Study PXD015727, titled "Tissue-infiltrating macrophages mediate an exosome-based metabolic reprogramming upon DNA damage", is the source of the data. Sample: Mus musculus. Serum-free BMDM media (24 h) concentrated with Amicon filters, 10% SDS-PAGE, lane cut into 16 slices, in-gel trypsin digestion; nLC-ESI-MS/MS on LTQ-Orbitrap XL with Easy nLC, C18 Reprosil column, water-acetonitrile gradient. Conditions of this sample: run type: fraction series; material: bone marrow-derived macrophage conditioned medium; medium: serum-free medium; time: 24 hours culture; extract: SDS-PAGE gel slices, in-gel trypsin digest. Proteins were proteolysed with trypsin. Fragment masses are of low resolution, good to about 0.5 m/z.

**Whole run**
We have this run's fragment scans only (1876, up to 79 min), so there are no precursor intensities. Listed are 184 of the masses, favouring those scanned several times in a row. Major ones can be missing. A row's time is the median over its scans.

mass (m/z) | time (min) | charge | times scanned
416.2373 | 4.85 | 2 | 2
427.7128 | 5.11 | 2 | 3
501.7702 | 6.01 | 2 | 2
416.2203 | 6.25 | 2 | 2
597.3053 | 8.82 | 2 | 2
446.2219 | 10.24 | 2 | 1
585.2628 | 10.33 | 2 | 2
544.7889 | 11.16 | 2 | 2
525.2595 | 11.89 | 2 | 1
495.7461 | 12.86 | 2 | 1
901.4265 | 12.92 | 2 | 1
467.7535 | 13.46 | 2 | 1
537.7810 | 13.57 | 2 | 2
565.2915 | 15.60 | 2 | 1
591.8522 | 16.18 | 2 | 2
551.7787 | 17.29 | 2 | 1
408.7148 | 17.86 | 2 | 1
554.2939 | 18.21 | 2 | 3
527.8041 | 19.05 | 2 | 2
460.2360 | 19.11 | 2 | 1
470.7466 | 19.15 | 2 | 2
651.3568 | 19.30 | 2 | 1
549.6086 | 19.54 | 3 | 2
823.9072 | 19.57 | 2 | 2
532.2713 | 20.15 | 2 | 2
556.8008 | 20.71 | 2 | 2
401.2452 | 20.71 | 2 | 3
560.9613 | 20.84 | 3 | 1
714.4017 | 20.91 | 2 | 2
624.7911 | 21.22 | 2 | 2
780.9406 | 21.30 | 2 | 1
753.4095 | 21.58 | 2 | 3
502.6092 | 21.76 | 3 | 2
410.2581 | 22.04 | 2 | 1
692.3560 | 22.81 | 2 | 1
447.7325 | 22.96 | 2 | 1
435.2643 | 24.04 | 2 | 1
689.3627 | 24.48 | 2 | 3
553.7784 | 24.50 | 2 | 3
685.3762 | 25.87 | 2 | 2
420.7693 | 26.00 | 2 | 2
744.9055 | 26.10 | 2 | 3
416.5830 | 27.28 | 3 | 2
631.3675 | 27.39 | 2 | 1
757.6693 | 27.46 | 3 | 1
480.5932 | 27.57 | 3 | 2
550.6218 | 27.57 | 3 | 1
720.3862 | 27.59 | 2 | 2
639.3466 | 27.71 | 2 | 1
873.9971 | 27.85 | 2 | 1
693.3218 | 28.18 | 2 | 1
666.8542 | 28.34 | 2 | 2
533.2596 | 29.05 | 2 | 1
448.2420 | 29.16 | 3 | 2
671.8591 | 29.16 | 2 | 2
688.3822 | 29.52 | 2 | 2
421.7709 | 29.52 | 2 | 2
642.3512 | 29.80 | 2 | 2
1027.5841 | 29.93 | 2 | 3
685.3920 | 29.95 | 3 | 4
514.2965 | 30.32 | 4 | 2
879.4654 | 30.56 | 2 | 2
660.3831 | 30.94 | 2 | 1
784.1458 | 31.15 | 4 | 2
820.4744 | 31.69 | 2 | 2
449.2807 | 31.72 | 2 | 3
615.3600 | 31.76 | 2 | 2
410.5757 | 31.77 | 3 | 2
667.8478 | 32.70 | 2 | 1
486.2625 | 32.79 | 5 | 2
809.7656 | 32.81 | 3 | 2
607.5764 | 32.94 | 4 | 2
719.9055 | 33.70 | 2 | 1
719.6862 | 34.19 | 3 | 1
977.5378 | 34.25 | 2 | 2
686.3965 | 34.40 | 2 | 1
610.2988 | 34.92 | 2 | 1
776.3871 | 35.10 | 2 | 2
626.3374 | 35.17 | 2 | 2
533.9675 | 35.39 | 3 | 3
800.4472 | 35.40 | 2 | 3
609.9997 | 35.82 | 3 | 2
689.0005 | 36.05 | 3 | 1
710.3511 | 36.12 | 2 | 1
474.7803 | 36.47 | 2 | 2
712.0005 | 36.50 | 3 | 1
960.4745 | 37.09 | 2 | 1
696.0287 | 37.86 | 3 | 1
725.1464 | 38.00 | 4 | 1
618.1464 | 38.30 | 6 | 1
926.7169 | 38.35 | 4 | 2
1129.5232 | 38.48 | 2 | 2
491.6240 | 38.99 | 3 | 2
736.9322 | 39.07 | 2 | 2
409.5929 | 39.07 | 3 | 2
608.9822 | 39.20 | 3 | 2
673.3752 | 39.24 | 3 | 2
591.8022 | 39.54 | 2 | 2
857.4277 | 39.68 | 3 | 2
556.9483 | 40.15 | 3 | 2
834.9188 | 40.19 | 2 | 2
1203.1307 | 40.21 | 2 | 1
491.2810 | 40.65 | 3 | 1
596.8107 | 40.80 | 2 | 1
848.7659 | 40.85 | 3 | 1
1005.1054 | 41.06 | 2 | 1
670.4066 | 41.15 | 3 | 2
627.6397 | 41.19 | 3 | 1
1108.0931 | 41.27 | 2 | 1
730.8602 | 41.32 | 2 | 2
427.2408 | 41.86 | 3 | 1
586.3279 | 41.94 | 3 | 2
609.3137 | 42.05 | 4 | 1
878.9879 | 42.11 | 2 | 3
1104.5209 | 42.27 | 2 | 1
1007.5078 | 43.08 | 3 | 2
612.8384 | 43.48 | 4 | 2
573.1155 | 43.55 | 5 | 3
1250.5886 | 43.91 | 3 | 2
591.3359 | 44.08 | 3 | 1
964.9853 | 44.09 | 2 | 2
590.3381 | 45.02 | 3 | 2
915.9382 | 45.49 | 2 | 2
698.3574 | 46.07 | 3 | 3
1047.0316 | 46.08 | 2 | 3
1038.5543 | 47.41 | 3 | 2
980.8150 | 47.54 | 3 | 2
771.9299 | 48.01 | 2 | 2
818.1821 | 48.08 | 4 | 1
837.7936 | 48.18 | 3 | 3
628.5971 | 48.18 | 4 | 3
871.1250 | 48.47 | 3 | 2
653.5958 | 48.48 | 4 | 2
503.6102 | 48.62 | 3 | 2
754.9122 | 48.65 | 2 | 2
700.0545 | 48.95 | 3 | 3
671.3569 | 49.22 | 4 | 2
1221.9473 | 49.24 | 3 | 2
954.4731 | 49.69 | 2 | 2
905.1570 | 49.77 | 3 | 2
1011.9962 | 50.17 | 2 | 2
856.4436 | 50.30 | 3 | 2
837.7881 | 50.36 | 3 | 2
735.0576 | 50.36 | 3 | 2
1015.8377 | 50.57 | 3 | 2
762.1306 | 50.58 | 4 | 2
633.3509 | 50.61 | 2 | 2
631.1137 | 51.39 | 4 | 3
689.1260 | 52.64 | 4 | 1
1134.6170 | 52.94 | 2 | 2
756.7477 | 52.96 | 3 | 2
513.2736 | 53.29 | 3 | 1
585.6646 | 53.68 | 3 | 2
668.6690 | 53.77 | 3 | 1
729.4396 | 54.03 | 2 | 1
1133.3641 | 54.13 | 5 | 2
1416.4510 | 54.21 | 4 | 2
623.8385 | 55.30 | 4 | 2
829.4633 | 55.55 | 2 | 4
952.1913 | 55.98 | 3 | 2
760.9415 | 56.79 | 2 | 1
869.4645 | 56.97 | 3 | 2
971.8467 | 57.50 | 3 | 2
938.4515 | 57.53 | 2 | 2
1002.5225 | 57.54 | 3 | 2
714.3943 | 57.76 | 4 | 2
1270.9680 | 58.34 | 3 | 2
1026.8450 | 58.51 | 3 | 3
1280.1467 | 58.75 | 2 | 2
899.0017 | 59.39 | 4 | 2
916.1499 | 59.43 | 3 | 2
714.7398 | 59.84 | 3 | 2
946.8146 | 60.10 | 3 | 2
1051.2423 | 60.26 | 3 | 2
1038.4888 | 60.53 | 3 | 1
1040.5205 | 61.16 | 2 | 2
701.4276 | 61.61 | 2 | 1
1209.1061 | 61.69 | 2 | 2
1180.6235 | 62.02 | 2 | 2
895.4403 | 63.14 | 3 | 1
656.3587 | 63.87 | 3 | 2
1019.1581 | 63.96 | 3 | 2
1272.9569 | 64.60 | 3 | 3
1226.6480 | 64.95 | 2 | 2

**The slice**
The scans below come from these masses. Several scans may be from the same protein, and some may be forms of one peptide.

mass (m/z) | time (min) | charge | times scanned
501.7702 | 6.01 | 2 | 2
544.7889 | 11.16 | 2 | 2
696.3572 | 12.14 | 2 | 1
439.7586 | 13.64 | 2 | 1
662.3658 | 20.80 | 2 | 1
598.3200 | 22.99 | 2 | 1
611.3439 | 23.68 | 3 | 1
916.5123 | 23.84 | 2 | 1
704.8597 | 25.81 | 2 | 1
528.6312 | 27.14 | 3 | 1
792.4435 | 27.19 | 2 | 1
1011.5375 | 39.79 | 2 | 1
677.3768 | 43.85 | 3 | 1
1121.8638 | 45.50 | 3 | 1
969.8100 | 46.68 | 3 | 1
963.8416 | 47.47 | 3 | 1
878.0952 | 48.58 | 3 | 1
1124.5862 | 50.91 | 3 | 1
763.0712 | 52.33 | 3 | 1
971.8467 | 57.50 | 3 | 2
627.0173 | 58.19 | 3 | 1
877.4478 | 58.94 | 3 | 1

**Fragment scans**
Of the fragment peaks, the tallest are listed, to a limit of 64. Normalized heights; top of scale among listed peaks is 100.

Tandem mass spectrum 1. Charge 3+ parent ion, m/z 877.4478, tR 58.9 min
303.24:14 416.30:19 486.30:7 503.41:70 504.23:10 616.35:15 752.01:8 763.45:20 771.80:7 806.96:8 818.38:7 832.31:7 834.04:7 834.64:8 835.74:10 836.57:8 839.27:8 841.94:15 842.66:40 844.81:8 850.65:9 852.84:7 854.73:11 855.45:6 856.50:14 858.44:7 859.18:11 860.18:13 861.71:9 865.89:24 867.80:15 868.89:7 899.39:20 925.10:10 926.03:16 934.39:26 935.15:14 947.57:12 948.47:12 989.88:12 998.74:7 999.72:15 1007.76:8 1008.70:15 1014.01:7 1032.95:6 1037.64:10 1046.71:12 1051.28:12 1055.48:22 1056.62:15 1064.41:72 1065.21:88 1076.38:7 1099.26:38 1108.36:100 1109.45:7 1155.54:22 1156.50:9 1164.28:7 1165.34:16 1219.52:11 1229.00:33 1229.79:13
Assignment: GRTM[+15.9949]ADSSYASEVQAILAFLSLQR
Estimated confidence: probable
Source protein: Fermitin family homolog 3 (Fermt3, Q8K1B8)
Assignments:
y(2): 303.24
y(3): 416.30
y(4): 503.41
y(5): 616.35
y(6): 763.45
y(7): 834.64
y(8): 947.57
y(17) 2+: 948.47
b(16) 2+: 842.66
b(17) 2+: 899.39
b(18) 2+: 934.39
b(20) 2+: 1064.41
b(21) 2+: 1108.36
b(23) 2+: 1229.00
y(4)-NH3: 486.30
b(21)-H2O 2+: 1099.26
y(4) iso1: 504.23

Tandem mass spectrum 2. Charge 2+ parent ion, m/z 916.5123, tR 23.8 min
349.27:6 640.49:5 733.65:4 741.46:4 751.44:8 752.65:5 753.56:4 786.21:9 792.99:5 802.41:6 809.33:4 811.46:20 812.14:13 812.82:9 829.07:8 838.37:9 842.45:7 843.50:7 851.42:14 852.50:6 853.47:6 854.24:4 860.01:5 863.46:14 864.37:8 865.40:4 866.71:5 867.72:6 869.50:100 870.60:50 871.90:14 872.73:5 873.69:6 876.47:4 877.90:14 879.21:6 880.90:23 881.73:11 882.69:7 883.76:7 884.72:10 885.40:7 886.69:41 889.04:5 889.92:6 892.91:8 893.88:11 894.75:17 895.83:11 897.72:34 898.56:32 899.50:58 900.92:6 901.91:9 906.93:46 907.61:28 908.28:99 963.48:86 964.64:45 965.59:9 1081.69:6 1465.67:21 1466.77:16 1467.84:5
Assignment: LPRPSSLPDKTQLHSR
Estimated confidence: confident
Source protein: Fermitin family homolog 3 (Fermt3, Q8K1B8)
Assignments:
y(5): 640.49
y(6): 741.46
y(7): 869.50
y(9): 1081.69
y(13): 1465.67
y(14) 2+: 811.46
y(15) 2+: 860.01
b(7): 751.44
b(9): 963.48
b(14) 2+: 786.21
b(3)-H2O: 349.27
prec-H2O 2+: 907.61
prec-NH3 2+: 908.28
y(7) iso1: 870.60
b(9) iso1: 964.64
y(13) iso1: 1466.77

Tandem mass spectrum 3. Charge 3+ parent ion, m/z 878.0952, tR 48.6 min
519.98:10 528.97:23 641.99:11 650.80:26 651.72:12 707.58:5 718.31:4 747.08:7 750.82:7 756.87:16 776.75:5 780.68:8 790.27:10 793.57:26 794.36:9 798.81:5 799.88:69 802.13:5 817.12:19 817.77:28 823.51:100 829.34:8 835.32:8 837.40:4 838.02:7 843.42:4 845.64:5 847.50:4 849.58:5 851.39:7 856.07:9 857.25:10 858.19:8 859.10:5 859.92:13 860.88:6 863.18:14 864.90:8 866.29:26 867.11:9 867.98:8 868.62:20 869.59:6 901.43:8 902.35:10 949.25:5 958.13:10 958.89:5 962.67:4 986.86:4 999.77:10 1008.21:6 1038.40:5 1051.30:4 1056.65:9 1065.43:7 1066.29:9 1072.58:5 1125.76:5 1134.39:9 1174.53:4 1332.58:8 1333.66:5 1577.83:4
Assignment: ERARGEELDEDLFLQLTGGHEAF
Estimated confidence: confident
Source protein: Fermitin family homolog 3 (Fermt3, Q8K1B8)
Assignments:
y(7): 718.31
y(10): 1072.58
y(12): 1332.58
b(9) 2+: 528.97
b(11) 2+: 650.80
b(12) 2+: 707.58
b(15) 2+: 901.43
b(16) 2+: 958.13
b(19) 2+: 1065.43
b(20) 2+: 1134.39
b(21) 3+: 799.88
b(22) 3+: 823.51
b(9)-H2O: 1038.40
b(11)-H2O 2+: 641.99
b(17)-H2O 2+: 999.77
b(9) or b(19)-H2O 2+: 1056.65
y(12) iso1: 1333.66

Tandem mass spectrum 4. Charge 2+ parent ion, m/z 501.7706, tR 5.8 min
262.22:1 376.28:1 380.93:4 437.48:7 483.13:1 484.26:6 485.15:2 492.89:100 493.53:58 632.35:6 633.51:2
Assignment: ELKQQNSR
Estimated confidence: confident
Source protein: Pyridoxal kinase (Pdxk, Q8K183)
Assignments:
y(2): 262.22
y(3): 376.28
y(5): 632.35
y(6) 2+: 380.93
y(7) 2+: 437.48
prec-H2O 2+: 492.89
y(5) iso1: 633.51

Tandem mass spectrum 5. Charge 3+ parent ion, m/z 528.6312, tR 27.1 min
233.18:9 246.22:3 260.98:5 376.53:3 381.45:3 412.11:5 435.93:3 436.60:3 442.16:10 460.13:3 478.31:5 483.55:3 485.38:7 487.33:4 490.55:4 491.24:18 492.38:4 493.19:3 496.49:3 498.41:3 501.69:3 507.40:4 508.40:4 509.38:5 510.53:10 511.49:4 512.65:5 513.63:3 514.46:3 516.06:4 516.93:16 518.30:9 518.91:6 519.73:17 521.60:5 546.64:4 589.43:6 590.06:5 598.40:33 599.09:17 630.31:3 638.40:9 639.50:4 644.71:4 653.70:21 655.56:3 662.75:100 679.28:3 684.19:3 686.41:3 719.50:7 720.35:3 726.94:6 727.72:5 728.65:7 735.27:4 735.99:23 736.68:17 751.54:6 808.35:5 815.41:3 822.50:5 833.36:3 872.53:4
Assignment: IFKSQGTALEKYAK
Estimated confidence: confident
Source protein: Malate dehydrogenase, cytoplasmic (Mdh1, P14152)
Assignments:
y(4): 509.38
y(5): 638.40
y(6): 751.54
y(7): 822.50
y(11) 2+: 598.40
y(12) 2+: 662.75
y(12) 3+: 442.16
y(13) 2+: 735.99
b(8): 833.36
y(12)-H2O 2+: 653.70
a(2): 233.18
y(5) iso1: 639.50

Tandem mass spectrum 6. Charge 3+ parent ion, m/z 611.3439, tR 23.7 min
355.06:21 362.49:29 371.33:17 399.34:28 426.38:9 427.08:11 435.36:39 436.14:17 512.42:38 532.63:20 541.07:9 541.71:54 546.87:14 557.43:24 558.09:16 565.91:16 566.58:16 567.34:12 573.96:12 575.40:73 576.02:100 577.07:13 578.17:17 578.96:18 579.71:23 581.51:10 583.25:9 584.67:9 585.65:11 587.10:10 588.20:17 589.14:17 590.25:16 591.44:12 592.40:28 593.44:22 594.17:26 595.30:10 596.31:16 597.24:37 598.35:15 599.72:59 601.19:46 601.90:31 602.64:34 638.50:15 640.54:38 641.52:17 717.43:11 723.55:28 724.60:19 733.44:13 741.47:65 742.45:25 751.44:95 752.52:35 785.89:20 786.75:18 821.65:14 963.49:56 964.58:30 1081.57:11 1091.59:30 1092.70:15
Same neutral mass as scan 2, at another charge and at about the same time. Shared peaks include that scan's b(7), b(9), y(5), y(6) and y(9).
Assignment: LPRPSSLPDKTQLHSR
Estimated confidence: confident
Source protein: Fermitin family homolog 3 (Fermt3, Q8K1B8)
Assignments:
y(3): 399.34
y(4): 512.42
y(5): 640.54
y(6): 741.47
y(9): 1081.57
b(6): 638.50
b(7): 751.44
b(9): 963.49
b(10): 1091.59
b(11) 2+: 597.24
b(13) 2+: 717.43
y(9) 2+ or y(14) 3+: 541.71
y(13) 2+ or b(7)-H2O: 733.44
y(6) iso1: 742.45
b(7) iso1: 752.52
b(9) iso1: 964.58
b(10) iso1: 1092.70

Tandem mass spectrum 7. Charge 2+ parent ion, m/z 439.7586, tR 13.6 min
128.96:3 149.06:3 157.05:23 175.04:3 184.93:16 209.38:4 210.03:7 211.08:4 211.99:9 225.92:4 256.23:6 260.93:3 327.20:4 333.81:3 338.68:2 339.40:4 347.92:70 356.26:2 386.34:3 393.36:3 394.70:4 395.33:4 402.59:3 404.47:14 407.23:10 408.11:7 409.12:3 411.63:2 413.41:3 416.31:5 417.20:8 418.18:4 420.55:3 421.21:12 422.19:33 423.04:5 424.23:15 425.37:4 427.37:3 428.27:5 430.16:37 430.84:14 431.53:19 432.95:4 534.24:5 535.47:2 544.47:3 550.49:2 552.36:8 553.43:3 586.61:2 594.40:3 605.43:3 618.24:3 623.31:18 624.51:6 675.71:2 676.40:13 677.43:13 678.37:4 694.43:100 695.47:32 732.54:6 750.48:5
Assignment: AIAAKYNK
Estimated confidence: confident
Source protein: Aldo-keto reductase family 1 member B1 (Akr1b1, P45376)
Assignments:
y(3): 424.23
y(4): 552.36
y(5): 623.31
y(6): 694.43
y(6) 2+: 347.92
y(7) 2+: 404.47
b(3): 256.23
b(4): 327.20
b(7): 732.54
y(3)-NH3: 407.23
y(6)-H2O: 676.40
y(6)-NH3: 677.43
a(2): 157.05
a(5): 427.37
prec-H2O 2+: 430.84
y(3) iso1: 425.37
y(4) iso1: 553.43
y(5) iso1: 624.51
y(6)-NH3 iso1: 678.37
y(6) iso1: 695.47

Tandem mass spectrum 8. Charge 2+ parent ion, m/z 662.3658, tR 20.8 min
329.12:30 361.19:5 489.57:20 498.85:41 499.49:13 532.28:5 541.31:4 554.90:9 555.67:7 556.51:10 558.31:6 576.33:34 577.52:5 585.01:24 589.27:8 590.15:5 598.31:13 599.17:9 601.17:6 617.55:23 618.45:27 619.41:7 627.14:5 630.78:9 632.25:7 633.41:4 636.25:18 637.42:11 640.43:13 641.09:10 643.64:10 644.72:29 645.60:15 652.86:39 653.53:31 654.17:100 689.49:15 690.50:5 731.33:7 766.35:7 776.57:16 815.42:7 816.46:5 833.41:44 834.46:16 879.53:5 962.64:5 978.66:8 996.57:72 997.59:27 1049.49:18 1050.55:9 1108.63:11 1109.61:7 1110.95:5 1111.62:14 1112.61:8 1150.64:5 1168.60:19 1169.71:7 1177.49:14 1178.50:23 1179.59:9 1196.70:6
Assignment: SQGTALEKYAKK
Estimated confidence: confident
Source protein: Malate dehydrogenase, cytoplasmic (Mdh1, P14152)
Assignments:
y(6): 766.35
y(7): 879.53
y(10): 1108.63
y(10) 2+: 554.90
b(6): 558.31
b(8): 815.42
b(9): 978.66
b(10): 1049.49
b(11): 1177.49
y(3)-NH3: 329.12
b(6)-NH3: 541.31
prec-H2O 2+: 652.86
prec-NH3 2+: 654.17
b(10) iso1: 1050.55
y(10) iso1: 1109.61

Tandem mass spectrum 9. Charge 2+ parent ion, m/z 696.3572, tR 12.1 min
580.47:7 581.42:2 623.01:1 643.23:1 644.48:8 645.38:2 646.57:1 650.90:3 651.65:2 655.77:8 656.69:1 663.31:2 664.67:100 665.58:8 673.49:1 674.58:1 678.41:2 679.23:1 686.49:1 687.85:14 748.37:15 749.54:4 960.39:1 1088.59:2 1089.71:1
Assignment: M[+15.9949]RKPDGSTVTQR
Estimated confidence: probable
Source protein: Pyridoxal kinase (Pdxk, Q8K183)
Assignments:
y(7): 748.37
y(10): 1088.59
b(5): 644.48
b(5) iso1: 645.38
y(7) iso1: 749.54

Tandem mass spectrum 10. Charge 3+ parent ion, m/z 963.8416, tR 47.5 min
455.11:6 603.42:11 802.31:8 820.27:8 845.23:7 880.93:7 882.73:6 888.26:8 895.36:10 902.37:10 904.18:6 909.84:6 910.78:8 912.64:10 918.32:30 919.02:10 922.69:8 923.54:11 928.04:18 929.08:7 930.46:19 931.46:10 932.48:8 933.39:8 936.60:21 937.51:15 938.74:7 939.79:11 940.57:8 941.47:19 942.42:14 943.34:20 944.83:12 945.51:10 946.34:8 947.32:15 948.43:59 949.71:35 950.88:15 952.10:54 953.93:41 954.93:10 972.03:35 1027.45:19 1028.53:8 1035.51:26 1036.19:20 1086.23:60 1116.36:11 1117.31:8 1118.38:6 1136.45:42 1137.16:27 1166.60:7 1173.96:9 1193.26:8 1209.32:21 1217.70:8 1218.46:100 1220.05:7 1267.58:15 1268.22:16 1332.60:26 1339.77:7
Assignment: ILEVYTTQPGVQFYTGNFLDGTLKGK
Estimated confidence: probable
Source protein: Galactose mutarotase (Galm, Q8K157)
Assignments:
y(6): 603.42
y(15) 2+: 845.23
y(19) 2+: 1035.51
y(20) 2+: 1086.23
y(21) 2+: 1136.45
y(22) 2+: 1218.46
y(23) 2+: 1267.58
y(24) 2+: 1332.60
b(4): 455.11
b(8): 948.43
y(22)-H2O 2+: 1209.32
b(7)-H2O: 802.31
b(8)-H2O: 930.46
b(9)-H2O: 1027.45
b(8)-H2O iso1: 931.46

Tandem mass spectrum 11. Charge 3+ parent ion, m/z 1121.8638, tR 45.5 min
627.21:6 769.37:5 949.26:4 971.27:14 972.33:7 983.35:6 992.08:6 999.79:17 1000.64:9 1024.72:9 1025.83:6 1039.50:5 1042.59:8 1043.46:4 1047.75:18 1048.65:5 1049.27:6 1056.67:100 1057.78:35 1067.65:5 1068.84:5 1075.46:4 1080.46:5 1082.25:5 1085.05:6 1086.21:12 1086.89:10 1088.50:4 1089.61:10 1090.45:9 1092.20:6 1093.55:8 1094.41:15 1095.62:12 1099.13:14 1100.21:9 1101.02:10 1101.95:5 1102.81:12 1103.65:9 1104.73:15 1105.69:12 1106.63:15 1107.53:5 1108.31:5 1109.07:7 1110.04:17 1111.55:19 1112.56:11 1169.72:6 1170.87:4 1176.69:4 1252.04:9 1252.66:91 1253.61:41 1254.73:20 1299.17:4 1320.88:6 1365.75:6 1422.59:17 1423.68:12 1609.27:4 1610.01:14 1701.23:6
Assignment: VSDYEM[+15.9949]KLM[+15.9949]DLDVEQLGIPEQEYSC[+57.0215]VIK
Estimated confidence: probable
Source protein: Proliferating cell nuclear antigen (Pcna, P17918)
Assignments:
y(6): 769.37
y(10): 1252.66
y(11): 1365.75
y(12): 1422.59
b(16) 2+: 971.27
b(17) 2+: 999.79
b(18) 2+: 1056.67
b(20) 2+: 1169.72
b(27) 2+: 1609.27
y(19)-H2O 2+: 1109.07
b(9)-H2O: 1111.55
b(18)-H2O 2+: 1047.75
b(9)-H2O iso1: 1112.56
y(10) iso1: 1253.61
y(12) iso1: 1423.68

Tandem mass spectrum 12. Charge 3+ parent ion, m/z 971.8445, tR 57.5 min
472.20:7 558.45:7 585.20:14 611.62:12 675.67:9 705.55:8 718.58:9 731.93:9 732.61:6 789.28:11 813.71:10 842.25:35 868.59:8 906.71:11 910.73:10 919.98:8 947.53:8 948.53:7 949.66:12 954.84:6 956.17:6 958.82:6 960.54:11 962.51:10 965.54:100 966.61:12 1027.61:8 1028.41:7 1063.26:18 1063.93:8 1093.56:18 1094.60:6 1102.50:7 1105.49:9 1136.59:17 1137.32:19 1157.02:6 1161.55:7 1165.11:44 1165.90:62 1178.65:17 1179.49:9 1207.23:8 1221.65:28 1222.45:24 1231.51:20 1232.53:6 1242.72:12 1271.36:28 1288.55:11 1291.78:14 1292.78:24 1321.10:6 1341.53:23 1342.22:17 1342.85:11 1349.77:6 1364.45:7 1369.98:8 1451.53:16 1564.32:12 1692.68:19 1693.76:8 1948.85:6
Assignment: ASDVVLGFAELEGYLQKQPYFGAVVGR
Estimated confidence: confident
Source protein: Galactose mutarotase (Galm, Q8K157)
Assignments:
y(6): 558.45
y(7): 705.55
y(8): 868.59
y(9): 965.54
y(10): 1093.56
y(12): 1349.77
y(13) 2+: 731.93
y(14) 2+: 813.71
y(16) 2+: 906.71
y(18) 2+: 1027.61
y(19) 2+: 1063.26
y(20) 2+: 1136.59
y(21) 2+: 1165.11
y(23) 2+: 1271.36
y(24) 2+: 1321.10
b(5): 472.20
b(6): 585.20
b(8): 789.28
b(11): 1102.50
b(12): 1231.51
b(13): 1288.55
b(14): 1451.53
b(16): 1692.68
b(17) 2+: 910.73
b(18): 1948.85
b(20) 2+: 1105.49
b(21) 2+: 1178.65
b(22) 2+: 1207.23
b(23) 2+: 1242.72
b(25) 2+: 1341.53
y(9)-H2O: 947.53
y(15) 2+ or b(9)-H2O: 842.25
y(11) or y(22) 2+: 1221.65
y(9) iso1: 966.61
y(10) iso1: 1094.60
b(12) iso1: 1232.53
b(16) iso1: 1693.76

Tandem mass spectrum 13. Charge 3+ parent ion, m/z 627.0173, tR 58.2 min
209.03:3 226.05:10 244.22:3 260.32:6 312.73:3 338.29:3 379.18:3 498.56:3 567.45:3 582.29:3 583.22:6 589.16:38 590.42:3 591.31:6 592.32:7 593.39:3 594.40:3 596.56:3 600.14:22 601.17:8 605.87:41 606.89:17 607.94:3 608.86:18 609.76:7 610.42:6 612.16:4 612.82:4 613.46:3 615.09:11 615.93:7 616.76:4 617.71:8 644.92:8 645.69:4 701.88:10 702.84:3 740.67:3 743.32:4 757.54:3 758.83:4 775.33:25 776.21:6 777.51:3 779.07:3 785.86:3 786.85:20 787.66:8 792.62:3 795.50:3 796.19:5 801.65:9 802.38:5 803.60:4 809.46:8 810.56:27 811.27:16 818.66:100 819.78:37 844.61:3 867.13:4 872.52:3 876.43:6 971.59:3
Assignment: DKSFLAM[+15.9949]VVDIVRELK
Estimated confidence: confident
Source protein: Pyridoxal kinase (Pdxk, Q8K183)
Assignments:
y(2): 260.32
y(6): 757.54
y(7): 872.52
y(8): 971.59
y(11) 2+: 644.92
y(12) 2+: 701.88
y(13) 2+: 775.33
y(14) 2+: 818.66
y(15) 3+: 589.16
b(2): 244.22
b(5): 591.31
b(7): 809.46
b(14) 2+: 810.56
b(15) 2+: 867.13
b(2)-H2O: 226.05
b(14)-H2O 2+: 801.65

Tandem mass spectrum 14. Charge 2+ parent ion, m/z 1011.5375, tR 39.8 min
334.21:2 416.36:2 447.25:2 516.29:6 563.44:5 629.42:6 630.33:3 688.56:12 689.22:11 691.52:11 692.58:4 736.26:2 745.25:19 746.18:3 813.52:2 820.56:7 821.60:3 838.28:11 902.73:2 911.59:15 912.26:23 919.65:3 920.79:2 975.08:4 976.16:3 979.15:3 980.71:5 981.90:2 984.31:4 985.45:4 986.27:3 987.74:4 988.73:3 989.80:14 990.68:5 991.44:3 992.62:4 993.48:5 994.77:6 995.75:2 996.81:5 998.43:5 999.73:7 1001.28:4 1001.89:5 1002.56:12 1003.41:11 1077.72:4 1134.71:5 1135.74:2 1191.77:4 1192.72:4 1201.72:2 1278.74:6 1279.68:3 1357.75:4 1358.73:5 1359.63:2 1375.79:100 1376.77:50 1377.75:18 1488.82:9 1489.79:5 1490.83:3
Assignment: TVFGELPSGGGTVEKFQLR
Estimated confidence: confident
Source protein: Galactose mutarotase (Galm, Q8K157)
Assignments:
y(3): 416.36
y(4): 563.44
y(5): 691.52
y(6): 820.56
y(7): 919.65
y(9): 1077.72
y(10): 1134.71
y(11): 1191.77
y(12): 1278.74
y(13): 1375.79
y(13) 2+: 688.56
y(14): 1488.82
y(14) 2+: 745.25
y(16) 2+: 838.28
y(17) 2+: 911.59
y(13)-H2O: 1357.75
y(13)-NH3: 1358.73
b(5)-H2O: 516.29
b(6)-H2O: 629.42
b(8)-H2O: 813.52
y(5) iso1: 692.58
y(6) iso1: 821.60
y(7) iso1: 920.79
y(10) iso1: 1135.74
y(11) iso1: 1192.72
y(12) iso1: 1279.68
y(13)-NH3 iso1: 1359.63
y(13) iso1: 1376.77
y(14) iso1: 1489.79

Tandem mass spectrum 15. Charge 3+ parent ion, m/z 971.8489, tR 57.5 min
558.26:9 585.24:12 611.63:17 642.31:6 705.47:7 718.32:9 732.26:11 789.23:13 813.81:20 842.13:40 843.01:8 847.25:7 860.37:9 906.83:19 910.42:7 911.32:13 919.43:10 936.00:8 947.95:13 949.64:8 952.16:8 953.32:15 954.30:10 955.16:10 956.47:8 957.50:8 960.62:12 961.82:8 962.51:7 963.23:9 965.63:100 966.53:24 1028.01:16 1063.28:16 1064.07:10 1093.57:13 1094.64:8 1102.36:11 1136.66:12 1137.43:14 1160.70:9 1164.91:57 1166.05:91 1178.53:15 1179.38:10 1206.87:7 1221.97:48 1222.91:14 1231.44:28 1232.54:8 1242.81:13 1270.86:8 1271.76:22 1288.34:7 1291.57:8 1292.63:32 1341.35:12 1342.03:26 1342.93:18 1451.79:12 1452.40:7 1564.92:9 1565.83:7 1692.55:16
The same precursor as scan 12 and at about the same time. Shared peaks include that scan's y(10), y(13) 2+, y(14) 2+, y(16) 2+, y(18) 2+, y(19) 2+, y(20) 2+ and y(21) 2+.
Assignment: ASDVVLGFAELEGYLQKQPYFGAVVGR
Estimated confidence: confident
Source protein: Galactose mutarotase (Galm, Q8K157)
Assignments:
y(6): 558.26
y(7): 705.47
y(9): 965.63
y(10): 1093.57
y(13) 2+: 732.26
y(14) 2+: 813.81
y(15) 2+: 842.13
y(16) 2+: 906.83
y(17) 2+: 963.23
y(18) 2+: 1028.01
y(19) 2+: 1063.28
y(20) 2+: 1136.66
y(21) 2+: 1164.91
y(22) 2+: 1221.97
y(25) 3+: 919.43
b(6): 585.24
b(7): 642.31
b(8): 789.23
b(9): 860.37
b(11): 1102.36
b(12): 1231.44
b(13): 1288.34
b(14): 1451.79
b(16) 2+: 847.25
b(17) 2+: 911.32
b(21) 2+: 1178.53
b(22) 2+: 1206.87
b(23) 2+: 1242.81
b(24) 2+: 1292.63
b(25) 2+: 1342.03
y(9) iso1: 966.53
y(10) iso1: 1094.64
b(12) iso1: 1232.54

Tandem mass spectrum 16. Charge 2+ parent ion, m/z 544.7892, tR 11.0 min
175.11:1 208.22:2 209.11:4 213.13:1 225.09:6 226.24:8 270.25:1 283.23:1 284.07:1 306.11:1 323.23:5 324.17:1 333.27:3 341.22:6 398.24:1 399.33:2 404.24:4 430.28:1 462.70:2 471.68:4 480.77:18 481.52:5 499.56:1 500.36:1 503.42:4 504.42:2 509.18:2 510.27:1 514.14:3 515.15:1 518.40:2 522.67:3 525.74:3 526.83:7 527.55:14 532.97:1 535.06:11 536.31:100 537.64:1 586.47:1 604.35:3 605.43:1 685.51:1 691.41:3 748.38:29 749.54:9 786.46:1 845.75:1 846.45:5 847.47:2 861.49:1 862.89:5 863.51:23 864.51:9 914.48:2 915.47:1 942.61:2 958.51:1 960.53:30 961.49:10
Assignment: KPDGSTVTQR
Estimated confidence: confident
Source protein: Pyridoxal kinase (Pdxk, Q8K183)
Assignments:
y(3): 404.24
y(4): 503.42
y(5): 604.35
y(6): 691.41
y(7): 748.38
y(8): 863.51
y(9): 960.53
y(9) 2+: 480.77
b(2): 226.24
b(3): 341.22
b(9): 914.48
y(8)-NH3: 846.45
b(2)-H2O: 208.22
b(2)-NH3: 209.11
b(3)-H2O: 323.23
y(4) iso1: 504.42
y(5) iso1: 605.43
y(7) iso1: 749.54
y(8)-NH3 iso1: 847.47
y(8) iso1: 864.51
b(9) iso1: 915.47
y(9) iso1: 961.49

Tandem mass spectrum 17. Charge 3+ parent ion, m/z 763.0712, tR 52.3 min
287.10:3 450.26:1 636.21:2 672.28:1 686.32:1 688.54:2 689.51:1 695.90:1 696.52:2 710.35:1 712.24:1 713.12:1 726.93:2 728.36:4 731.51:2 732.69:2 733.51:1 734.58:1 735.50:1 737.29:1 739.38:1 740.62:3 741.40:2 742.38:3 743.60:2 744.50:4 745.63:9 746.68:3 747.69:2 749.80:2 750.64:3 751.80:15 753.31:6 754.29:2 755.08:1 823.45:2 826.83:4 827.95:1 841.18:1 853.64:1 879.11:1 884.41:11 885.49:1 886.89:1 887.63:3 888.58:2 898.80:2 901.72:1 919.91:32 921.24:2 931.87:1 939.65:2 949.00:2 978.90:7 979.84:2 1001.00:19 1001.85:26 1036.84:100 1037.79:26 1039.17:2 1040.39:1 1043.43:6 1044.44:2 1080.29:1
Assignment: SQAYADYIGFILTLNEGVKGK
Estimated confidence: probable
Source protein: Serine/threonine-protein phosphatase 2A activator (Ptpa, P58389)
Assignments:
y(7): 731.51
y(18) 2+: 1001.00
y(19) 2+: 1036.84
b(3): 287.10
b(6): 636.21
y(16) 2+ or a(8): 884.41
y(17) 2+ or b(17)-H2O 2+: 919.91

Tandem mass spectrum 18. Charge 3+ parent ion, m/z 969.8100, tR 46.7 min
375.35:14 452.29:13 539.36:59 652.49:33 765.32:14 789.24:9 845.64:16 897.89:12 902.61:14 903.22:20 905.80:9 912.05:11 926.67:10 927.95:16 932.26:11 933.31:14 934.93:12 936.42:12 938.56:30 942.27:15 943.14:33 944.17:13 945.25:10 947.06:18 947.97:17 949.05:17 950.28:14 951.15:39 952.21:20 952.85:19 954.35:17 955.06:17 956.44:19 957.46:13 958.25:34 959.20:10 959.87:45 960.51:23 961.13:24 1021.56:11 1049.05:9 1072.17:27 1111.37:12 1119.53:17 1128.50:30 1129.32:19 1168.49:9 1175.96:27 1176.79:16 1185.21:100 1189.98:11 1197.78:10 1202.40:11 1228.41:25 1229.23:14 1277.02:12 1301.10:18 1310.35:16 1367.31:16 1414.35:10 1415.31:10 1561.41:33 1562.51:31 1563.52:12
Assignment: IAENLKVFDFEVSSEDM[+15.9949]ATLLSYNR
Estimated confidence: probable
Source protein: Aldo-keto reductase family 1 member B1 (Akr1b1, P45376)
Assignments:
y(3): 452.29
y(4): 539.36
y(5): 652.49
y(6): 765.32
y(24) 3+: 932.26
b(18) 2+: 1021.56
b(19) 2+: 1072.17
b(20) 2+: 1128.50
b(21) 2+: 1185.21
b(23) 2+: 1310.35
b(24) 2+: 1367.31
b(23)-H2O 2+: 1301.10

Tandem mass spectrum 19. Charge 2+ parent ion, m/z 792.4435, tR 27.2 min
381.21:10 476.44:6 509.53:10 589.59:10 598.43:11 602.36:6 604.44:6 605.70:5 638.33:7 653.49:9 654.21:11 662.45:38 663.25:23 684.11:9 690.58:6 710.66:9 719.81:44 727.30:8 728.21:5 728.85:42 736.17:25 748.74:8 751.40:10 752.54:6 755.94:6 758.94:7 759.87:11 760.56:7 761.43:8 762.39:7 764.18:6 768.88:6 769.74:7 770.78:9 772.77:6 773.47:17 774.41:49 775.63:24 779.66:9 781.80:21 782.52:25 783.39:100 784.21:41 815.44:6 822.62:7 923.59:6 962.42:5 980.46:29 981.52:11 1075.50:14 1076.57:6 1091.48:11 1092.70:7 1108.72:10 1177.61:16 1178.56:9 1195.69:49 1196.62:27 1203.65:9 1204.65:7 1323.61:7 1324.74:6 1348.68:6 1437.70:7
Same neutral mass as scan 5, in a different charge state and at about the same time. Recurring here: that scan's y(5), y(6), y(7), y(11) 2+, y(12) 2+ and y(13) 2+.
Assignment: IFKSQGTALEKYAK
Estimated confidence: confident
Source protein: Malate dehydrogenase, cytoplasmic (Mdh1, P14152)
Assignments:
y(3): 381.21
y(5): 638.33
y(6): 751.40
y(7): 822.62
y(8): 923.59
y(9): 980.46
y(10): 1108.72
y(11): 1195.69
y(11) 2+: 598.43
y(12): 1323.61
y(12) 2+: 662.45
y(13) 2+: 736.17
b(4): 476.44
b(5): 604.44
b(10): 1075.50
b(11): 1203.65
b(12) 2+: 684.11
b(13): 1437.70
b(13) 2+: 719.81
y(9)-H2O: 962.42
y(10)-NH3: 1091.48
y(11)-H2O: 1177.61
y(12)-H2O 2+: 653.49
b(8)-H2O: 815.44
b(12)-H2O: 1348.68
prec-H2O 2+: 783.39
y(6) iso1: 752.54
y(9) iso1: 981.52
b(10) iso1: 1076.57
y(11)-H2O iso1: 1178.56
y(11) iso1: 1196.62
b(11) iso1: 1204.65
y(12) iso1: 1324.74

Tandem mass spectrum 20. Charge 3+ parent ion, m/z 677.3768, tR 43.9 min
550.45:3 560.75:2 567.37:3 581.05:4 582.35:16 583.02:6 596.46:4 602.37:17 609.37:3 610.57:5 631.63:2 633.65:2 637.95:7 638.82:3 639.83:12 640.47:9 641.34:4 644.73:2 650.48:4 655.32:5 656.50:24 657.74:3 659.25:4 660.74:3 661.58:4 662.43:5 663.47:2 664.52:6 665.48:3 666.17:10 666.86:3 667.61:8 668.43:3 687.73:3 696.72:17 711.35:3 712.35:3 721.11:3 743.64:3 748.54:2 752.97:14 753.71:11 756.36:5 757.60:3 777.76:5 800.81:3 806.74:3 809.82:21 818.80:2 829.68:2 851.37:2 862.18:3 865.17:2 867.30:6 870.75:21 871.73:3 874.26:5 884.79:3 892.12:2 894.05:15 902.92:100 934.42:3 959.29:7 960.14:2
Assignment: LLGELLLDRHNFTIM[+15.9949]TK
Estimated confidence: probable
Competing matches: LLGELILDRHNFTIM[+15.9949]TK [unlikely]
Mass alone cannot separate the I and L versions.
Source protein: Calcium-binding protein 39 (Cab39, Q06138) (or a close relative)
Assignments, assuming the first:
y(7): 870.75
y(11) 2+: 696.72
y(15) 2+: 902.92
y(15) 3+: 602.37
b(6) or y(10) 2+: 639.83
y(13) 2+ or b(14)-H2O 2+: 809.82
y(7) iso1: 871.73

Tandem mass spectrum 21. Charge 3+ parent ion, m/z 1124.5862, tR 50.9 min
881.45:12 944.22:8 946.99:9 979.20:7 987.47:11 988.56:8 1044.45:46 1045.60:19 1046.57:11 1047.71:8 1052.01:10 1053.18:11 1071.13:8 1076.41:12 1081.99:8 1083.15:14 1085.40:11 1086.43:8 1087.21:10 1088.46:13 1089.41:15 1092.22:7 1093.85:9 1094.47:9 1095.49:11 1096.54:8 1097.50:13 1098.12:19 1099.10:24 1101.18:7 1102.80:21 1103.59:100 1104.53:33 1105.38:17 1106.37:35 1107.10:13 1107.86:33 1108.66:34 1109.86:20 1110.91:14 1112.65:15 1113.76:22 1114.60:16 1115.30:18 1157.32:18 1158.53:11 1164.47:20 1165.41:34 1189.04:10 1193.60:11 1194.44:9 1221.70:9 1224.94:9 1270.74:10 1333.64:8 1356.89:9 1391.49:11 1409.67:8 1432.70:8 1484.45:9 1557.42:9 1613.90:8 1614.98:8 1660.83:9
Assignment: APSRPPTGDDGGGGGKEETPTEGGALSLKPGLPIR
Estimated confidence: probable
Source protein: Lipopolysaccharide-responsive and beige-like anchor protein (Lrba, Q9ESE1)
Assignments:
y(11): 1164.47
y(12): 1221.70
y(30) 2+: 1432.70
y(34) 3+: 1101.18
b(12): 1108.66
b(13): 1165.41
b(30) 2+: 1409.67
b(12) iso1: 1109.86

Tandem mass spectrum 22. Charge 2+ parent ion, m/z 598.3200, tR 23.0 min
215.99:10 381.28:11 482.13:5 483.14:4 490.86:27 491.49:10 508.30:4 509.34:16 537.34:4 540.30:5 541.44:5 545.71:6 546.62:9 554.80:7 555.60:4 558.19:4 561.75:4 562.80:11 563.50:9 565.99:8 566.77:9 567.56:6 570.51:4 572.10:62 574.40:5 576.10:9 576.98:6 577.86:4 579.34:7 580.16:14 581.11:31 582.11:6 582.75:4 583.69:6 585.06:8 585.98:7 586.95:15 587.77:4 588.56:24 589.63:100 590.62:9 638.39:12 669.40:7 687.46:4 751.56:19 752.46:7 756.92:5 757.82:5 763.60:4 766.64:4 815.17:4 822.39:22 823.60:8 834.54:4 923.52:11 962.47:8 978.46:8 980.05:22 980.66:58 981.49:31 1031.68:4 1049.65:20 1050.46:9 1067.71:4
Against scan 8, this peptide measures about 128.09 Da lighter. The peaks in common include scan 8's b(6), b(9) and b(10). Shifted by that mass, divided by the ion's charge: that scan's b(8) to 687.46 (b(7) here), y(6) to 638.39 (y(5) here), y(7) to 751.56 (y(6) here), y(10) to 980.66 (y(9) here), y(10) 2+ to 490.86 (y(9) 2+ here).
Assignment: SQGTALEKYAK
Estimated confidence: confident
Source protein: Malate dehydrogenase, cytoplasmic (Mdh1, P14152)
Assignments:
y(3): 381.28
y(4): 509.34
y(5): 638.39
y(6): 751.56
y(7): 822.39
y(8): 923.52
y(9): 980.66
y(9) 2+: 490.86
y(10) 2+: 554.80
b(2): 215.99
b(6): 558.19
b(7): 687.46
b(9): 978.46
b(10): 1049.65
y(9)-H2O: 962.47
b(6)-H2O: 540.30
b(6)-NH3: 541.44
b(7)-H2O: 669.40
b(10)-H2O: 1031.68
prec-H2O 2+: 589.63
y(6) iso1: 752.46
y(9) iso1: 981.49
b(10) iso1: 1050.46

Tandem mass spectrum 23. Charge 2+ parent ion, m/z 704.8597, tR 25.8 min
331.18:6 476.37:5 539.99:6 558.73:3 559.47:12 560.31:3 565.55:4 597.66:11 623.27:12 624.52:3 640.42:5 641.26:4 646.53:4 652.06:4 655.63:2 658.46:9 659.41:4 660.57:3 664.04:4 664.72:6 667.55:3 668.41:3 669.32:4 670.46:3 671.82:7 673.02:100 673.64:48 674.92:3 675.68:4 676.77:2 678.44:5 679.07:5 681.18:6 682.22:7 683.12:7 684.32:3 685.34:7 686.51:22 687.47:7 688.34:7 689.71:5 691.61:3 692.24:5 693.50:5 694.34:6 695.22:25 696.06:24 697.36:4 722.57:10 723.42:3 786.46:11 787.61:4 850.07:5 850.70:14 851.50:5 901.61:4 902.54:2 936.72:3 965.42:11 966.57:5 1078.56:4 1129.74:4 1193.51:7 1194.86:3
Assignment: SQDLDKVM[+15.9949]STLR
Estimated confidence: confident
Source protein: NIF3-like protein 1 (Nif3l1, Q9EQ80)
Assignments:
y(4): 476.37
y(5): 623.27
y(6): 722.57
y(7): 850.70
y(8): 965.42
y(9): 1078.56
y(10) 2+: 597.66
b(3): 331.18
b(5): 559.47
b(7): 786.46
b(6)-H2O: 669.32
b(5) iso1: 560.31
y(6) iso1: 723.42
b(7) iso1: 787.61
y(8) iso1: 966.57

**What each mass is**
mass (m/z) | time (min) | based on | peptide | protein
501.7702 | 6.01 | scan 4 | ELKQQNSR | Pdxk
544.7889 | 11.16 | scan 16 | KPDGSTVTQR | Pdxk
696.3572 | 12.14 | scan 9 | M[+15.9949]RKPDGSTVTQR | Pdxk
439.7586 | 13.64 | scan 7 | AIAAKYNK | Akr1b1
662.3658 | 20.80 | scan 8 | SQGTALEKYAKK | Mdh1
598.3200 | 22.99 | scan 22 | SQGTALEKYAK | Mdh1
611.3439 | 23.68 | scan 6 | LPRPSSLPDKTQLHSR | Fermt3
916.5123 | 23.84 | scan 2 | LPRPSSLPDKTQLHSR | Fermt3
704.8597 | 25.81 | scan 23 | SQDLDKVM[+15.9949]STLR | Nif3l1
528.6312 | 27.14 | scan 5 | IFKSQGTALEKYAK | Mdh1
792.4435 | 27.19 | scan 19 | IFKSQGTALEKYAK | Mdh1
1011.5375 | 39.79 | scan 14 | TVFGELPSGGGTVEKFQLR | Galm
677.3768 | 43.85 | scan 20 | LLGELLLDRHNFTIM[+15.9949]TK | Cab39 (or a close relative)
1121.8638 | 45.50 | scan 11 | VSDYEM[+15.9949]KLM[+15.9949]DLDVEQLGIPEQEYSC[+57.0215]VIK | Pcna
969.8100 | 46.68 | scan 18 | IAENLKVFDFEVSSEDM[+15.9949]ATLLSYNR | Akr1b1
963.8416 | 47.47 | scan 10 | ILEVYTTQPGVQFYTGNFLDGTLKGK | Galm
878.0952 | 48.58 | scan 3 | ERARGEELDEDLFLQLTGGHEAF | Fermt3
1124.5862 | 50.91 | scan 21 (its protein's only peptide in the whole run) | APSRPPTGDDGGGGGKEETPTEGGALSLKPGLPIR | Lrba (rests on one peptide)
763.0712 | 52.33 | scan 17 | SQAYADYIGFILTLNEGVKGK | Ptpa
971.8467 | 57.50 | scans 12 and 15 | ASDVVLGFAELEGYLQKQPYFGAVVGR | Galm
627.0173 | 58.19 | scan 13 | DKSFLAM[+15.9949]VVDIVRELK | Pdxk
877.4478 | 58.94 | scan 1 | GRTM[+15.9949]ADSSYASEVQAILAFLSLQR | Fermt3

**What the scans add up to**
- Scans 1, 2, 3 and 6: 3 peptides of Fermitin family homolog 3 (Fermt3, Q8K1B8). These scans cover residues 213-228, 454-477 and 643-665 of its 665 residues.
- Scans 4, 9, 13 and 16: 4 peptides of Pyridoxal kinase (Pdxk, Q8K183). These scans cover residues 87-107 and 207-218 of its 312 residues.
- Scans 5, 8, 19 and 22: 3 peptides of Malate dehydrogenase, cytoplasmic (Mdh1, P14152). These scans cover residues 108-122 of its 334 residues.
- Scans 7 and 18: 2 peptides of Aldo-keto reductase family 1 member B1 (Akr1b1, P45376). These scans cover residues 236-243 and 270-294 of its 316 residues.
- Scans 10, 12, 14 and 15: 3 peptides of Galactose mutarotase (Galm, Q8K157). These scans cover residues 7-25, 52-78 and 268-293 of its 342 residues.